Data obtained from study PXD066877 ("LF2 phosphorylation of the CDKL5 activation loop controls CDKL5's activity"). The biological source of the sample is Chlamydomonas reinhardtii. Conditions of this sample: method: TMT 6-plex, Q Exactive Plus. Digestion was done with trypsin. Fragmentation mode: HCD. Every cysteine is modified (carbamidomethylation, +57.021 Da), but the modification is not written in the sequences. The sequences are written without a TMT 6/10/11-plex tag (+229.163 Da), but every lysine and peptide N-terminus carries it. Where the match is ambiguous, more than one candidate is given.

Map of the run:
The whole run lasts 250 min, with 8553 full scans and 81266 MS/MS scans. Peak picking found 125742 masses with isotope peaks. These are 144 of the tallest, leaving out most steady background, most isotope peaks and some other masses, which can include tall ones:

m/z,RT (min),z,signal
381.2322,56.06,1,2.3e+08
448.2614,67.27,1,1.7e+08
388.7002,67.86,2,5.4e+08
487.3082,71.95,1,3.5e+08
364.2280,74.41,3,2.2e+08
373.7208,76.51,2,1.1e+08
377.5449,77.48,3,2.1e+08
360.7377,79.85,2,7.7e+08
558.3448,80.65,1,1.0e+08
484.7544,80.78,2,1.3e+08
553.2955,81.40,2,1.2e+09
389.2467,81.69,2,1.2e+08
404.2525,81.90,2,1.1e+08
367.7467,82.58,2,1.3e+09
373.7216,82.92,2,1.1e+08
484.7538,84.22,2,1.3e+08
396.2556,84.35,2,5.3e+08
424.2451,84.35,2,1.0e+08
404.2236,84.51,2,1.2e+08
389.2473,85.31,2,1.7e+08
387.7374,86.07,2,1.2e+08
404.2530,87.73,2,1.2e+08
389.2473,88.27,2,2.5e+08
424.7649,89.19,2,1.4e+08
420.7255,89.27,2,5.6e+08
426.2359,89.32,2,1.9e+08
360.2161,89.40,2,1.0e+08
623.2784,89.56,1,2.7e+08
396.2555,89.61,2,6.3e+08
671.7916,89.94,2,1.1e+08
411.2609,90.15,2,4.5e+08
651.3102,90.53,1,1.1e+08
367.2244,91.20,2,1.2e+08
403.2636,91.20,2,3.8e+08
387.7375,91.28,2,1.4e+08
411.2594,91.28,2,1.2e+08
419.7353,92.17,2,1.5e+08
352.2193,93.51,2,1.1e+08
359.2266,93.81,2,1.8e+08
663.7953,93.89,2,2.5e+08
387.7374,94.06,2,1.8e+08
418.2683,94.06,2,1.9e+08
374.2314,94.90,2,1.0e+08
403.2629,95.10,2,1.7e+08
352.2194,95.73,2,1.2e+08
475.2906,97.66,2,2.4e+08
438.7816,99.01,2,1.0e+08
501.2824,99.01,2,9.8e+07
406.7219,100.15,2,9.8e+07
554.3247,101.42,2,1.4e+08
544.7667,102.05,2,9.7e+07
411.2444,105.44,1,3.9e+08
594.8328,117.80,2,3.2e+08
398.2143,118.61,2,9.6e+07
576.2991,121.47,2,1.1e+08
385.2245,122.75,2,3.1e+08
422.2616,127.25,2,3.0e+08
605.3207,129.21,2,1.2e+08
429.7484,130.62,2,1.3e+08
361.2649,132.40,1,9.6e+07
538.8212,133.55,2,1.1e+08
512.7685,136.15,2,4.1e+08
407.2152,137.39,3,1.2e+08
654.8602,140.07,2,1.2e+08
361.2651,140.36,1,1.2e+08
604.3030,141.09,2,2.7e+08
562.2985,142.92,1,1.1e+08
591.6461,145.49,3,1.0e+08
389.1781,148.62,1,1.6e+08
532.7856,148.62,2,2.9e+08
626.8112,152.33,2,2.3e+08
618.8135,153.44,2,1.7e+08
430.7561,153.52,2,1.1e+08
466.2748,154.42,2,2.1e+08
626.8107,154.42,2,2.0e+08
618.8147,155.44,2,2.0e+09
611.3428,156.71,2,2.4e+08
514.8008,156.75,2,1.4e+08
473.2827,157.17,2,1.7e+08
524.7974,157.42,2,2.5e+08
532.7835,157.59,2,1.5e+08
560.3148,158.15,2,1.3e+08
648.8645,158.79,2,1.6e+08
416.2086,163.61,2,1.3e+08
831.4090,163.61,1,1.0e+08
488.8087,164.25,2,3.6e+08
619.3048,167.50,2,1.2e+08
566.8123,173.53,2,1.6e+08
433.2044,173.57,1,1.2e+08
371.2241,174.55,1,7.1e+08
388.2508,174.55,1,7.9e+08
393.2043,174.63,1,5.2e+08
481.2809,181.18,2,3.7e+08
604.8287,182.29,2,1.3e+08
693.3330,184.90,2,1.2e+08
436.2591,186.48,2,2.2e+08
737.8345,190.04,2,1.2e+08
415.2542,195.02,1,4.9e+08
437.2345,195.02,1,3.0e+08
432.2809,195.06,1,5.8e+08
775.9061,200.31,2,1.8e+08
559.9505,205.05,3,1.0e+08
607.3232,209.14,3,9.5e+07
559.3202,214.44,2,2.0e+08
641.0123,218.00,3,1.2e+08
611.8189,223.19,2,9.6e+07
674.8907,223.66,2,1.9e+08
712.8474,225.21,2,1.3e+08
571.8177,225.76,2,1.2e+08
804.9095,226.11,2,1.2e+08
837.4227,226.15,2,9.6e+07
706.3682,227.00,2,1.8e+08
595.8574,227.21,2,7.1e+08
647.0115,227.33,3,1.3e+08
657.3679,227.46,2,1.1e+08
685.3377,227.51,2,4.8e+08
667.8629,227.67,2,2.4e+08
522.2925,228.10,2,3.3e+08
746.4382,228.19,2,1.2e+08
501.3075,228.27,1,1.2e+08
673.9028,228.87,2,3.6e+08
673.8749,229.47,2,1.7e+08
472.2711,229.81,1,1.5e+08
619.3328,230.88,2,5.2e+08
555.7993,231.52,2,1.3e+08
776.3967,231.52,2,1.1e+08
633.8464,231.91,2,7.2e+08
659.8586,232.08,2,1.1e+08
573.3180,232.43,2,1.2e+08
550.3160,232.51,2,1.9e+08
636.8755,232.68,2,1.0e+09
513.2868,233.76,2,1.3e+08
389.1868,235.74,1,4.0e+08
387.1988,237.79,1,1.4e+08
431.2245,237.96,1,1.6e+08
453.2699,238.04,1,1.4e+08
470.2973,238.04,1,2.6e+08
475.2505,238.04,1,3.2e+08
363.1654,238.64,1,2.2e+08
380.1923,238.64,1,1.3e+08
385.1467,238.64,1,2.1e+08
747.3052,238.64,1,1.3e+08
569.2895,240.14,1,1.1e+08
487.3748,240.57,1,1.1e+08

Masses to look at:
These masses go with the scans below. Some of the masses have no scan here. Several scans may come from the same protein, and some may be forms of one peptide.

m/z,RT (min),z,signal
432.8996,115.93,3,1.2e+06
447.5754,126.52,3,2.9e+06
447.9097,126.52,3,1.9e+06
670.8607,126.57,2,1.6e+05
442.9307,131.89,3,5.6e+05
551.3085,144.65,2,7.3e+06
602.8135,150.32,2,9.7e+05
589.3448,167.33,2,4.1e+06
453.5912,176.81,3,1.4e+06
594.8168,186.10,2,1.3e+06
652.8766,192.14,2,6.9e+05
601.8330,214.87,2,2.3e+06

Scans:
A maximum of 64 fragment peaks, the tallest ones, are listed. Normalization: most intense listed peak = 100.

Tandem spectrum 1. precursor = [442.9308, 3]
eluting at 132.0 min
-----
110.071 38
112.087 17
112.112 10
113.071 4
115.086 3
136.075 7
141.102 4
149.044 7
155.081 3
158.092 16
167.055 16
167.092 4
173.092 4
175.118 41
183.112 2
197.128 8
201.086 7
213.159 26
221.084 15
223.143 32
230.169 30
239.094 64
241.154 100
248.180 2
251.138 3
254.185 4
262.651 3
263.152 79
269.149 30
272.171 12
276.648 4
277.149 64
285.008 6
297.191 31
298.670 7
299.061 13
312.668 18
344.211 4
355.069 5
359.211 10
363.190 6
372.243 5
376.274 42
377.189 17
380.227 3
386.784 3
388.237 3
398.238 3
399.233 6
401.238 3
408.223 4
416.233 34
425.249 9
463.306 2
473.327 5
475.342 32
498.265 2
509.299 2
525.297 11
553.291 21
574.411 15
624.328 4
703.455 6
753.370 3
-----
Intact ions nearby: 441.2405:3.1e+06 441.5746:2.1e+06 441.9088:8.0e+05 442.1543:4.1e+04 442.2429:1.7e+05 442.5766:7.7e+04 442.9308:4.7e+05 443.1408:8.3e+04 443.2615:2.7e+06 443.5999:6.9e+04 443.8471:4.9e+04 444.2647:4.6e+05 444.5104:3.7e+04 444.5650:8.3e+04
Annotated peaks: 376.274: y1 +K, 475.342: y2 +V, 574.411: y3 +V, 703.455: y4 +E, 359.211: b1 +E, 416.233: b2 +G, 553.291: b3 +H, 277.149: b3^2, 624.328: b4 +A, 312.668: b4^2, 753.370: b5 +E, 377.189: b5^2, 388.237: a2, 525.297: a3, 110.071: immonium H, 230.169: tag ion
Best candidate: EGHAEVVK
Certainty: secure, 99%
From: Uncharacterized protein (CHLRE_01g052150v5, A0A2K3E846)

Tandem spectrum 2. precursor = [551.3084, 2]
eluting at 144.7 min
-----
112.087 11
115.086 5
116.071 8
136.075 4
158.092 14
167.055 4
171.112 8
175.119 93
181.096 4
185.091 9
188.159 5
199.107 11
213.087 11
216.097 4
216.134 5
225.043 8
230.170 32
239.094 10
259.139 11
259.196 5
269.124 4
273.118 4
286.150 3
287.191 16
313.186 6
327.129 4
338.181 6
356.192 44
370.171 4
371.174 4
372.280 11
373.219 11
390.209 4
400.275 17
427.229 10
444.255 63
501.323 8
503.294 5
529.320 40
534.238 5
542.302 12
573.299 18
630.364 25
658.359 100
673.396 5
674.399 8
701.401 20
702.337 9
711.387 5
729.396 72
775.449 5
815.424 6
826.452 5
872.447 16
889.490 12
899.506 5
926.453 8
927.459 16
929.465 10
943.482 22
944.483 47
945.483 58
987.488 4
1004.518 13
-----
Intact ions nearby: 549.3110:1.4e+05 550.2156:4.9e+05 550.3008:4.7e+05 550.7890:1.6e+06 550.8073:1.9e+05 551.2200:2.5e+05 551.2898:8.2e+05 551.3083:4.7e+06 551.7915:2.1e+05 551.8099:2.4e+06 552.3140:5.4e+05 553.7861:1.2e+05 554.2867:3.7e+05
Annotated peaks: 175.119: y1 +R, 373.219: y3 +PT, 444.255: y4 +A, 573.299: y5 +E, 702.337: y6 +E, 815.424: y7 +L, 287.191: b1 +G, 400.275: b2 +L, 529.320: b3 +E, 658.359: b4 +E, 729.396: b5 +A, 826.452: b6 +P, 158.092: y1-NH3, 259.139: y2-NH3, 356.192: y3-NH3, 427.229: y4-NH3, 711.387: b5-H2O, 259.196: a1, 372.280: a2, 501.323: a3, 630.364: a4, 701.401: a5, 542.302: precursor-H2O^2, 171.112: int(PT-CO), 181.096: int(PT-H2O), 199.107: int(PT), 112.087: immonium R-NH3, 230.170: tag ion
Best candidate: GLEEAPTR
Certainty: secure, 99%
From: Uncharacterized protein (CHLRE_01g052150v5, A0A2K3E846)

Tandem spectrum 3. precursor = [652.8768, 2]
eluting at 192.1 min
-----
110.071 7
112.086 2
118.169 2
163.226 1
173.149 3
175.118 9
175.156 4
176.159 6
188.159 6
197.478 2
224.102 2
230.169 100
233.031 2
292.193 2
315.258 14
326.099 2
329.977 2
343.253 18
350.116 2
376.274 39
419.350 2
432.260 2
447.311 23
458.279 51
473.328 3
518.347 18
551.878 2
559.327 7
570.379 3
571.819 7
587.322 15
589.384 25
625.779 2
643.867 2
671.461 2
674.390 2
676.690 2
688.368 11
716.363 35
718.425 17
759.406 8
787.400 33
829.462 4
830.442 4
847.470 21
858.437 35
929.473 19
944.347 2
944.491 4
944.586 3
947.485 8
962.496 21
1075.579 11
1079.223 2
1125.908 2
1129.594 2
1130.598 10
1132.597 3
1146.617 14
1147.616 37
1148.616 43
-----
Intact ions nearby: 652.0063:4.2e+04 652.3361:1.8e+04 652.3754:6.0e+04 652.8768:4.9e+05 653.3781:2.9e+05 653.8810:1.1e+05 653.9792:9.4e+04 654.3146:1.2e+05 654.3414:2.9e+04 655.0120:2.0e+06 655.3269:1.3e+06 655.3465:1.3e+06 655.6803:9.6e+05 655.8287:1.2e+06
Annotated peaks: 376.274: y1 +K, 447.311: y2 +A, 518.347: y3 +A, 589.384: y4 +A, 718.425: y5 +E, 847.470: y6 +E, 962.496: y7 +D, 343.253: b1 +L, 458.279: b2 +D, 587.322: b3 +E, 716.363: b4 +E, 787.400: b5 +A, 858.437: b6 +A, 929.473: b7 +A, 829.462: y6-H2O, 830.442: y6-NH3, 944.491: y7-H2O, 315.258: a1, 559.327: a3, 688.368: a4, 759.406: a5, 643.867: precursor-H2O^2, 230.169: tag ion
Best candidate: LDEEAAAK
Certainty: secure, 99%
From: Uncharacterized protein (CHLRE_01g052150v5, A0A2K3E846)

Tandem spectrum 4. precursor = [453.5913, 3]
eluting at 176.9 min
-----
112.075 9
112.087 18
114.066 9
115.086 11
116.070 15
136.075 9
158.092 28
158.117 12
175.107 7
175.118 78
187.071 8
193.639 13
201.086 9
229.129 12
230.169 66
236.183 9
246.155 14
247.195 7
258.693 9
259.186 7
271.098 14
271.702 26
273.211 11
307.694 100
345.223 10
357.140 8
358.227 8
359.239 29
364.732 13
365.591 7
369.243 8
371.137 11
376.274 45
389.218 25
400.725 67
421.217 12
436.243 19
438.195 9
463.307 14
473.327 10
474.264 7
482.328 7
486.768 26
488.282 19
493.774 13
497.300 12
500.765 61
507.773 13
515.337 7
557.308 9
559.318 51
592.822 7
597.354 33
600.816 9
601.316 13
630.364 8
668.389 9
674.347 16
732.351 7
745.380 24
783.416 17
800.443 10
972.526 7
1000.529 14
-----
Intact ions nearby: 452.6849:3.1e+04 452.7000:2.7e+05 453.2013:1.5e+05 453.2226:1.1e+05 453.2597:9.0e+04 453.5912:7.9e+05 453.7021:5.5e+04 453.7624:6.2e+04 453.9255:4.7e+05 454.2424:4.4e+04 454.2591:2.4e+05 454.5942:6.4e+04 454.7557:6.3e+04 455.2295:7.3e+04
Annotated peaks: 175.118: y1 +R, 246.155: y2 +A, 359.239: y3 +L, 488.282: y4 +E, 559.318: y5 +A, 674.347: y6 +D, 745.380: y7 +A, 193.639: b1^2 +R, 307.694: b3^2 +LD, 800.443: b5 +AD, 400.725: b5^2, 436.243: b6^2 +A, 1000.529: b7 +E, 500.765: b7^2, 557.308: b8^2 +L, 592.822: b9^2 +A, 158.092: y1-NH3, 229.129: y2-NH3, 482.328: b2-NH3, 597.354: b3-NH3, 668.389: b4-NH3, 783.416: b5-NH3, 972.526: a7, 187.071: int(DA), 201.086: int(AE), 112.087: immonium R-NH3, 230.169: tag ion
Best candidate: RLDADAELAR
Certainty: secure, 99%
From: Uncharacterized protein (CHLRE_01g052150v5, A0A2K3E846)

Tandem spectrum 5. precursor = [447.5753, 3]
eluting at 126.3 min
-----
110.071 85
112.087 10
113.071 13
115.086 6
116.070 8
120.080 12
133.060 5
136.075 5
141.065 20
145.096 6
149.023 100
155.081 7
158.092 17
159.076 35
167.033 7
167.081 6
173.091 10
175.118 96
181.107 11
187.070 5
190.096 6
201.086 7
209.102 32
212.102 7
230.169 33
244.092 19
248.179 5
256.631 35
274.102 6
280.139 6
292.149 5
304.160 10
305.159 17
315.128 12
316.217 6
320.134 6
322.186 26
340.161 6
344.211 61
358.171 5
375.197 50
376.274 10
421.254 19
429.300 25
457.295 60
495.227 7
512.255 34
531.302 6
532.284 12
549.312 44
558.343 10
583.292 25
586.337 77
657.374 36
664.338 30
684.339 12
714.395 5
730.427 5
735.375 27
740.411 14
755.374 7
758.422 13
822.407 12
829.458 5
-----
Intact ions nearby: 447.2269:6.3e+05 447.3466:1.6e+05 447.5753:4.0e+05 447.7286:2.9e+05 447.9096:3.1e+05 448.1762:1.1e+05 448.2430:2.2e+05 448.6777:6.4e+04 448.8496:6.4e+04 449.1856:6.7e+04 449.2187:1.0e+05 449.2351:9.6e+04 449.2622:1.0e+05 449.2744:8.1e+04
Annotated peaks: 175.118: y1 +R, 304.160: y2 +E, 375.197: y3 +A, 512.255: y4 +H, 256.631: y4^2, 583.292: y5 +A, 292.149: y5^2, 684.339: y6 +T, 755.374: y7 +A, 344.211: b1 +N, 457.295: b2 +L, 586.337: b3 +E, 657.374: b4 +A, 758.422: b5 +T, 829.458: b6 +A, 158.092: y1-NH3, 358.171: y3-NH3, 495.227: y4-NH3, 740.411: b5-H2O, 316.217: a1, 429.300: a2, 558.343: a3, 730.427: a5, 145.096: int(AT-CO), 155.081: int(AT-H2O), 173.091: int(AT), 181.107: int(AH-CO), 201.086: int(EA), 209.102: int(AH), 280.139: int(AHA), 110.071: immonium H, 112.087: immonium R-NH3, 230.169: tag ion
Best candidate: NLEATAHAER
Certainty: secure, 99%
From: Uncharacterized protein (CHLRE_01g052150v5, A0A2K3E846)

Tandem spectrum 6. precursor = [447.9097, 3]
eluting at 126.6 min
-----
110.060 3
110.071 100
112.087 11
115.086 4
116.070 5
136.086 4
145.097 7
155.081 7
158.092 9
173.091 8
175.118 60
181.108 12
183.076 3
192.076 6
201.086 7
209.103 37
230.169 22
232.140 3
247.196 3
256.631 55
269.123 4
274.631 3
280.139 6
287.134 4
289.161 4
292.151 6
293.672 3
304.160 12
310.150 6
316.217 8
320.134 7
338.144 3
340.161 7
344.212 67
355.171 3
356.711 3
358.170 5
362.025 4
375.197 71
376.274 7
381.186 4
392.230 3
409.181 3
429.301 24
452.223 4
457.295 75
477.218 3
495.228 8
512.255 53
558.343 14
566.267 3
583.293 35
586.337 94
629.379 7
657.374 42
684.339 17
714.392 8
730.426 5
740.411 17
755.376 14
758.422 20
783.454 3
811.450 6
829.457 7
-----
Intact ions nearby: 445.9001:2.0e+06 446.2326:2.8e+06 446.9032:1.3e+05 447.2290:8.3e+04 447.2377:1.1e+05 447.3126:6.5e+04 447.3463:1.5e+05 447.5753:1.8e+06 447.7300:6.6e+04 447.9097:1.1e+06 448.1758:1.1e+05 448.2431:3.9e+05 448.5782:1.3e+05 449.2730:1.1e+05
Annotated peaks: 175.118: y1 +R, 304.160: y2 +E, 375.197: y3 +A, 512.255: y4 +H, 256.631: y4^2, 583.293: y5 +A, 292.151: y5^2, 684.339: y6 +T, 755.376: y7 +A, 344.212: b1 +N, 457.295: b2 +L, 586.337: b3 +E, 657.374: b4 +A, 758.422: b5 +T, 829.457: b6 +A, 158.092: y1-NH3, 287.134: y2-NH3, 358.170: y3-NH3, 495.228: y4-NH3, 566.267: y5-NH3, 740.411: b5-H2O, 811.450: b6-H2O, 316.217: a1, 429.301: a2, 558.343: a3, 629.379: a4, 730.426: a5, 145.097: int(AT-CO), 155.081: int(AT-H2O), 173.091: int(AT), 181.108: int(AH-CO), 183.076: int(EA-H2O), 201.086: int(EA), 209.103: int(AH), 280.139: int(AHA), 310.150: int(TAH), 320.134: int(HAE-H2O), 338.144: int(HAE), 381.186: int(ATAH), 409.181: int(AHAE), 110.071: immonium H, 112.087: immonium R-NH3, 230.169: tag ion
Best candidate: NLEATAHAER with an M+1 precursor
Certainty: secure, 99%
From: Uncharacterized protein (CHLRE_01g052150v5, A0A2K3E846)

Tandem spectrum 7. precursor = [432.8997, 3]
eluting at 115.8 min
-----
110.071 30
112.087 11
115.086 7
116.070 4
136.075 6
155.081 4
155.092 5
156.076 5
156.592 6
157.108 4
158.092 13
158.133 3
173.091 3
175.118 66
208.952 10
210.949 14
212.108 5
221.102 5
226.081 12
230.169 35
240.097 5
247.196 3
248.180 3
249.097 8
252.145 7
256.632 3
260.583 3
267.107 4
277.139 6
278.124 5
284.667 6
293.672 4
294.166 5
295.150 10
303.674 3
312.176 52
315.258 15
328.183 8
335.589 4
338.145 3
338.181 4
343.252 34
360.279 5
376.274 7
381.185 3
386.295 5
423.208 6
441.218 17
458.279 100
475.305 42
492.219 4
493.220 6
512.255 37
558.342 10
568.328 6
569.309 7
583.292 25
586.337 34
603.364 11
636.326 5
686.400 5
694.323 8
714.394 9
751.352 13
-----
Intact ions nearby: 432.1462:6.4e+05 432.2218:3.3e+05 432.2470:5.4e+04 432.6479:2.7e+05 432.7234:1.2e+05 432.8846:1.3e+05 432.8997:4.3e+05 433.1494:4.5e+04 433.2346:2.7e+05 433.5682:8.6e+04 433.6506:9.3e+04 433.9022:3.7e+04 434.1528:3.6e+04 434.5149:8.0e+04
Annotated peaks: 175.118: y1 +R, 312.176: y2 +H, 156.592: y2^2, 441.218: y3 +E, 512.255: y4 +A, 256.632: y4^2, 583.292: y5 +A, 343.252: b1 +L, 458.279: b2 +D, 586.337: b3 +Q, 714.394: b4 +Q, 157.108: y1-H2O, 158.092: y1-NH3, 294.166: y2-H2O, 295.150: y2-NH3, 423.208: y3-H2O, 212.108: y3-H2O^2, 694.323: y6-NH3, 568.328: b3-H2O, 569.309: b3-NH3, 315.258: a1, 558.342: a3, 686.400: a4, 249.097: int(EH-H2O), 267.107: int(EH), 338.145: int(AEH), 110.071: immonium H, 112.087: immonium R-NH3, 230.169: tag ion
Best candidate: LDQQAAEHR
Certainty: secure, 99%
From: Uncharacterized protein (CHLRE_01g052150v5, A0A2K3E846)

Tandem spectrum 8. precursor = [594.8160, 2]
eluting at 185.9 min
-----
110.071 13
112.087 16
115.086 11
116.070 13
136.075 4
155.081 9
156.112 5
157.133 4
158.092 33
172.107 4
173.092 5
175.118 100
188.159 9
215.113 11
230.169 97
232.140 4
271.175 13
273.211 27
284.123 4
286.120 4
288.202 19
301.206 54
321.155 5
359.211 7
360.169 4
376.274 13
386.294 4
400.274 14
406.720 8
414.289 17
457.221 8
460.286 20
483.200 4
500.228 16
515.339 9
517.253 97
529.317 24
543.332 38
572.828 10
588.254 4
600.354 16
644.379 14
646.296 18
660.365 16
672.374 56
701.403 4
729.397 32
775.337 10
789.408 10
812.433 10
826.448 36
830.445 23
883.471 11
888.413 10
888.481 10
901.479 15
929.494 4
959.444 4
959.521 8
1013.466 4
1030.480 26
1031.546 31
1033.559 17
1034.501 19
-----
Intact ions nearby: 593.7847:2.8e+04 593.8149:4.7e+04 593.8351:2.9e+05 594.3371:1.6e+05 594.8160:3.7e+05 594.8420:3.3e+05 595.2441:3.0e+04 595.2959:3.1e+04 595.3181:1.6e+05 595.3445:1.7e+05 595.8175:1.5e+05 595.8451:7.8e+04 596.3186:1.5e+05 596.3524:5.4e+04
Annotated peaks: 175.118: y1 +R, 232.140: y2 +G, 517.253: y5 +PGM, 646.296: y6 +E, 775.337: y7 +E, 888.413: y8 +L, 301.206: b1 +A, 414.289: b2 +L, 543.332: b3 +E, 672.374: b4 +E, 826.448: b6 +PG, 158.092: y1-NH3, 215.113: y2-NH3, 500.228: y5-NH3, 273.211: a1, 386.294: a2, 515.339: a3, 644.379: a4, 155.081: int(PG), 284.123: int(EPG), 286.120: int(PGM), 112.087: immonium R-NH3, 230.169: tag ion
Best candidate: ALEEPGMGR
Certainty: secure, 99%
From: 4-hydroxy-4-methyl-2-oxoglutarate aldolase (CHLRE_13g578150v5, A0A2K3D0A3)
Looks chimeric with: AVEAETALR [z=2] - 288.202: y2, 400.274: b2, 460.286: y4, 529.317: b3, 600.354: b4, 660.365: y6, 729.397: b5, 789.408: y7, 830.445: b6, 888.481: y8, 901.479: b7

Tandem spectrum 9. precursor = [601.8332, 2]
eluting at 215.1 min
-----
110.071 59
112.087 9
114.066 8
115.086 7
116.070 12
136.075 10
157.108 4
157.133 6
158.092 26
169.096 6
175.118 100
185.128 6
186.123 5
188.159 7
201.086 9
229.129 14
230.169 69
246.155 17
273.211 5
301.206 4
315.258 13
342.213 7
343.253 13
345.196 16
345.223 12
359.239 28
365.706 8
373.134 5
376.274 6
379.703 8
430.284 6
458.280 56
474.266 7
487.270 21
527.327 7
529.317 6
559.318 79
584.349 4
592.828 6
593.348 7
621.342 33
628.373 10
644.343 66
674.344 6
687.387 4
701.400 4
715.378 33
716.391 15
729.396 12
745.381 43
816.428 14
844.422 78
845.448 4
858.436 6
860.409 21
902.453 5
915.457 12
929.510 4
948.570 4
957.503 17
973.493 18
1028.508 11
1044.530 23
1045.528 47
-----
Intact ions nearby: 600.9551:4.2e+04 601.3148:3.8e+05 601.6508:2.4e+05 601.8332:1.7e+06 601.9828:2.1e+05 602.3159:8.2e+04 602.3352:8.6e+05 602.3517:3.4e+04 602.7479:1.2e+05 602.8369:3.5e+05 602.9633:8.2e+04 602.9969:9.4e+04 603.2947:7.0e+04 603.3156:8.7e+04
Compared with scan 4, the neutral mass is about 156.10 Da lighter. Shared peaks include scan 4's y1, y2, y3, y5, y6 and y7. Shifted by that mass: that scan's b5 to 644.343 (b4 here), b7 to 844.422 (b6 here).
Annotated peaks: 175.118: y1 +R, 246.155: y2 +A, 359.239: y3 +L, 559.318: y5 +AE, 674.344: y6 +D, 745.381: y7 +A, 860.409: y8 +D, 343.253: b1 +L, 458.280: b2 +D, 529.317: b3 +A, 644.343: b4 +D, 715.378: b5 +A, 844.422: b6 +E, 957.503: b7 +L, 157.108: y1-H2O, 158.092: y1-NH3, 229.129: y2-NH3, 342.213: y3-NH3, 315.258: a1, 430.284: a2, 687.387: a5, 816.428: a6, 929.510: a7, 592.828: precursor-H2O^2, 157.133: int(LA-CO), 185.128: int(LA), 201.086: int(AE), 373.134: int(DADA), 112.087: immonium R-NH3, 230.169: tag ion
Best candidate: LDADAELAR
Certainty: secure, 99%
From: Uncharacterized protein (CHLRE_01g052150v5, A0A2K3E846)
Looks chimeric with: AADLEEGLR [z=2] - 345.223: y3, 474.266: y4, 487.270: b3, 716.391: y6, 729.396: b5, 858.436: b6, 902.453: y8, 915.457: b7

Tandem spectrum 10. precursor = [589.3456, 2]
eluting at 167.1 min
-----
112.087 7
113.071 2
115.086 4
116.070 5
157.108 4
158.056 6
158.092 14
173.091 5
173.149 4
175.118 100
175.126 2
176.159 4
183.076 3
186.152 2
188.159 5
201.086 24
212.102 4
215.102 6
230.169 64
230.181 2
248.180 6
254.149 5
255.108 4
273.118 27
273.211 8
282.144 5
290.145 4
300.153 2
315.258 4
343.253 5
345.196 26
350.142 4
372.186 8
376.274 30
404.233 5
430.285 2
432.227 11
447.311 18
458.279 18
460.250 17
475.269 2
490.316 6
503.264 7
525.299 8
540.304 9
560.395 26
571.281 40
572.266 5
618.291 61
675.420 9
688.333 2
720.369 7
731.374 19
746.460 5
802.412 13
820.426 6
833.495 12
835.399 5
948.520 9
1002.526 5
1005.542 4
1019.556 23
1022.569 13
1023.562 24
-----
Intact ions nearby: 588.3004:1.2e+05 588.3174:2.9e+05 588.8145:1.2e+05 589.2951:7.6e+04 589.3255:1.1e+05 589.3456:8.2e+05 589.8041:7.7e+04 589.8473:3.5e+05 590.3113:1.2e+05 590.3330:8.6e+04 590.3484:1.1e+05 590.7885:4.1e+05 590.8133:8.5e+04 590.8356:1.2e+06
Annotated peaks: 376.274: y1 +K, 447.311: y2 +A, 560.395: y3 +I, 675.420: y4 +D, 746.460: y5 +A, 833.495: y6 +S, 345.196: b1 +D, 432.227: b2 +S, 503.264: b3 +A, 618.291: b4 +D, 731.374: b5 +I, 802.412: b6 +A, 430.285: y2-NH3, 404.233: a2, 475.269: a3, 300.153: int(ADI), 230.169: tag ion
Best candidate: DSADIAK
Certainty: secure, 99%
From: 4-hydroxy-4-methyl-2-oxoglutarate aldolase (CHLRE_13g578150v5, A0A2K3D0A3)

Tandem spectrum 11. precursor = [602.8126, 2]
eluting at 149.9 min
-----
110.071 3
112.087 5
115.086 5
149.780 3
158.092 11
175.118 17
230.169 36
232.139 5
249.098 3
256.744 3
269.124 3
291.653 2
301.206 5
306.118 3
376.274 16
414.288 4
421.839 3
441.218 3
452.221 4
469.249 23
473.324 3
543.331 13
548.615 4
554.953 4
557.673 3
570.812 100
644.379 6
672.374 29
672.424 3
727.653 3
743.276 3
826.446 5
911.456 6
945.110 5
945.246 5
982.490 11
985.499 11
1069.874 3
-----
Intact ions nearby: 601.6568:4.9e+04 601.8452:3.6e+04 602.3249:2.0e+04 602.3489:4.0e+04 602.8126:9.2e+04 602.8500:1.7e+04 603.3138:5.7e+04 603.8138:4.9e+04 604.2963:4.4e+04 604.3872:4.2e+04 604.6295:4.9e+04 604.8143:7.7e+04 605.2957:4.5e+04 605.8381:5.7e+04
Against scan 8, this peptide measures about 15.99 Da heavier. The peaks in common include that scan's b1, b2, b3, b4, b6, y1 and y2.
Annotated peaks: 175.118: y1 +R, 232.139: y2 +G, 301.206: b1 +A, 414.288: b2 +L, 543.331: b3 +E, 672.374: b4 +E, 826.446: b6 +PG, 158.092: y1-NH3, 469.249: y5-CH4SO, 644.379: a4, 570.812: precursor-CH4SO^2, 112.087: immonium R-NH3, 230.169: tag ion
Best candidate: ALEEPGM[+15.9949]GR
Certainty: secure, 99%
From: 4-hydroxy-4-methyl-2-oxoglutarate aldolase (CHLRE_13g578150v5, A0A2K3D0A3)

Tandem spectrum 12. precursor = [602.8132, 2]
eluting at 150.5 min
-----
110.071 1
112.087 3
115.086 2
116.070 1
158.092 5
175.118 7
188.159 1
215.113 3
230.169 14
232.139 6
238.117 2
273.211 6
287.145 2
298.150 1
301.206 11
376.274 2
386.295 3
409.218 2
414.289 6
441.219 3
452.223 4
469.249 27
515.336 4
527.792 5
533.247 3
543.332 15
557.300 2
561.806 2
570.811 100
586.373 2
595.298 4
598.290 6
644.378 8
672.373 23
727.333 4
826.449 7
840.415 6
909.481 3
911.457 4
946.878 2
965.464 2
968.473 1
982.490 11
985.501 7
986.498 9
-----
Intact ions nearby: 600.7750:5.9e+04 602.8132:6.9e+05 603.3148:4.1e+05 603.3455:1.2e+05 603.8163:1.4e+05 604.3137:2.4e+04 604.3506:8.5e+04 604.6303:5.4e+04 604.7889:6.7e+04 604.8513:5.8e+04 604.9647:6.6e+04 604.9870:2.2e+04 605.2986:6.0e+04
Same precursor as scan 11. Recurring here: scan 11's b1, b2, b3, b4, b6, y1 and y2.
Annotated peaks: 175.118: y1 +R, 232.139: y2 +G, 533.247: y5 +PGM[+15.9949], 301.206: b1 +A, 414.289: b2 +L, 543.332: b3 +E, 672.373: b4 +E, 826.449: b6 +PG, 158.092: y1-NH3, 215.113: y2-NH3, 469.249: y5-CH4SO, 598.290: y6-CH4SO, 727.333: y7-CH4SO, 840.415: y8-CH4SO, 909.481: b7-CH4SO, 273.211: a1, 386.295: a2, 515.336: a3, 644.378: a4, 570.811: precursor-CH4SO^2, 112.087: immonium R-NH3, 230.169: tag ion
Best candidate: ALEEPGM[+15.9949]GR
Certainty: secure, 99%
From: 4-hydroxy-4-methyl-2-oxoglutarate aldolase (CHLRE_13g578150v5, A0A2K3D0A3)

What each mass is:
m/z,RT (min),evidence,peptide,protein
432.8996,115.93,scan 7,LDQQAAEHR,Uncharacterized protein (A0A2K3E846)
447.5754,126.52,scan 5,NLEATAHAER,Uncharacterized protein (A0A2K3E846)
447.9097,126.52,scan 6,NLEATAHAER with an M+1 precursor,Uncharacterized protein (A0A2K3E846)
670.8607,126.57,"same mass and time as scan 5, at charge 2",NLEATAHAER,Uncharacterized protein (A0A2K3E846)
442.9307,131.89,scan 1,EGHAEVVK,Uncharacterized protein (A0A2K3E846)
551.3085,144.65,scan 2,GLEEAPTR,Uncharacterized protein (A0A2K3E846)
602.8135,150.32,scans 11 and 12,ALEEPGM[+15.9949]GR,4-hydroxy-4-methyl-2-oxoglutarate aldolase (A0A2K3D0A3)
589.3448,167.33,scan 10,DSADIAK,4-hydroxy-4-methyl-2-oxoglutarate aldolase (A0A2K3D0A3)
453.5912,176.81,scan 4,RLDADAELAR,Uncharacterized protein (A0A2K3E846)
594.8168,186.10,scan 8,ALEEPGMGR,4-hydroxy-4-methyl-2-oxoglutarate aldolase (A0A2K3D0A3)
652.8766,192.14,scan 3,LDEEAAAK,Uncharacterized protein (A0A2K3E846)
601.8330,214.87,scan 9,LDADAELAR,Uncharacterized protein (A0A2K3E846)

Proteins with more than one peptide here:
- Scans 1, 2, 3, 4, 5, 6, 7 and 9: 7 peptides of Uncharacterized protein (CHLRE_01g052150v5, A0A2K3E846). These scans cover residues 44-53, 103-112, 115-123, 148-155, 618-625 and 850-857 of its 1064 residues.
- Scans 8, 10, 11 and 12: 2 peptides of 4-hydroxy-4-methyl-2-oxoglutarate aldolase (CHLRE_13g578150v5, A0A2K3D0A3). These scans cover residues 73-81 and 120-126 of its 182 residues.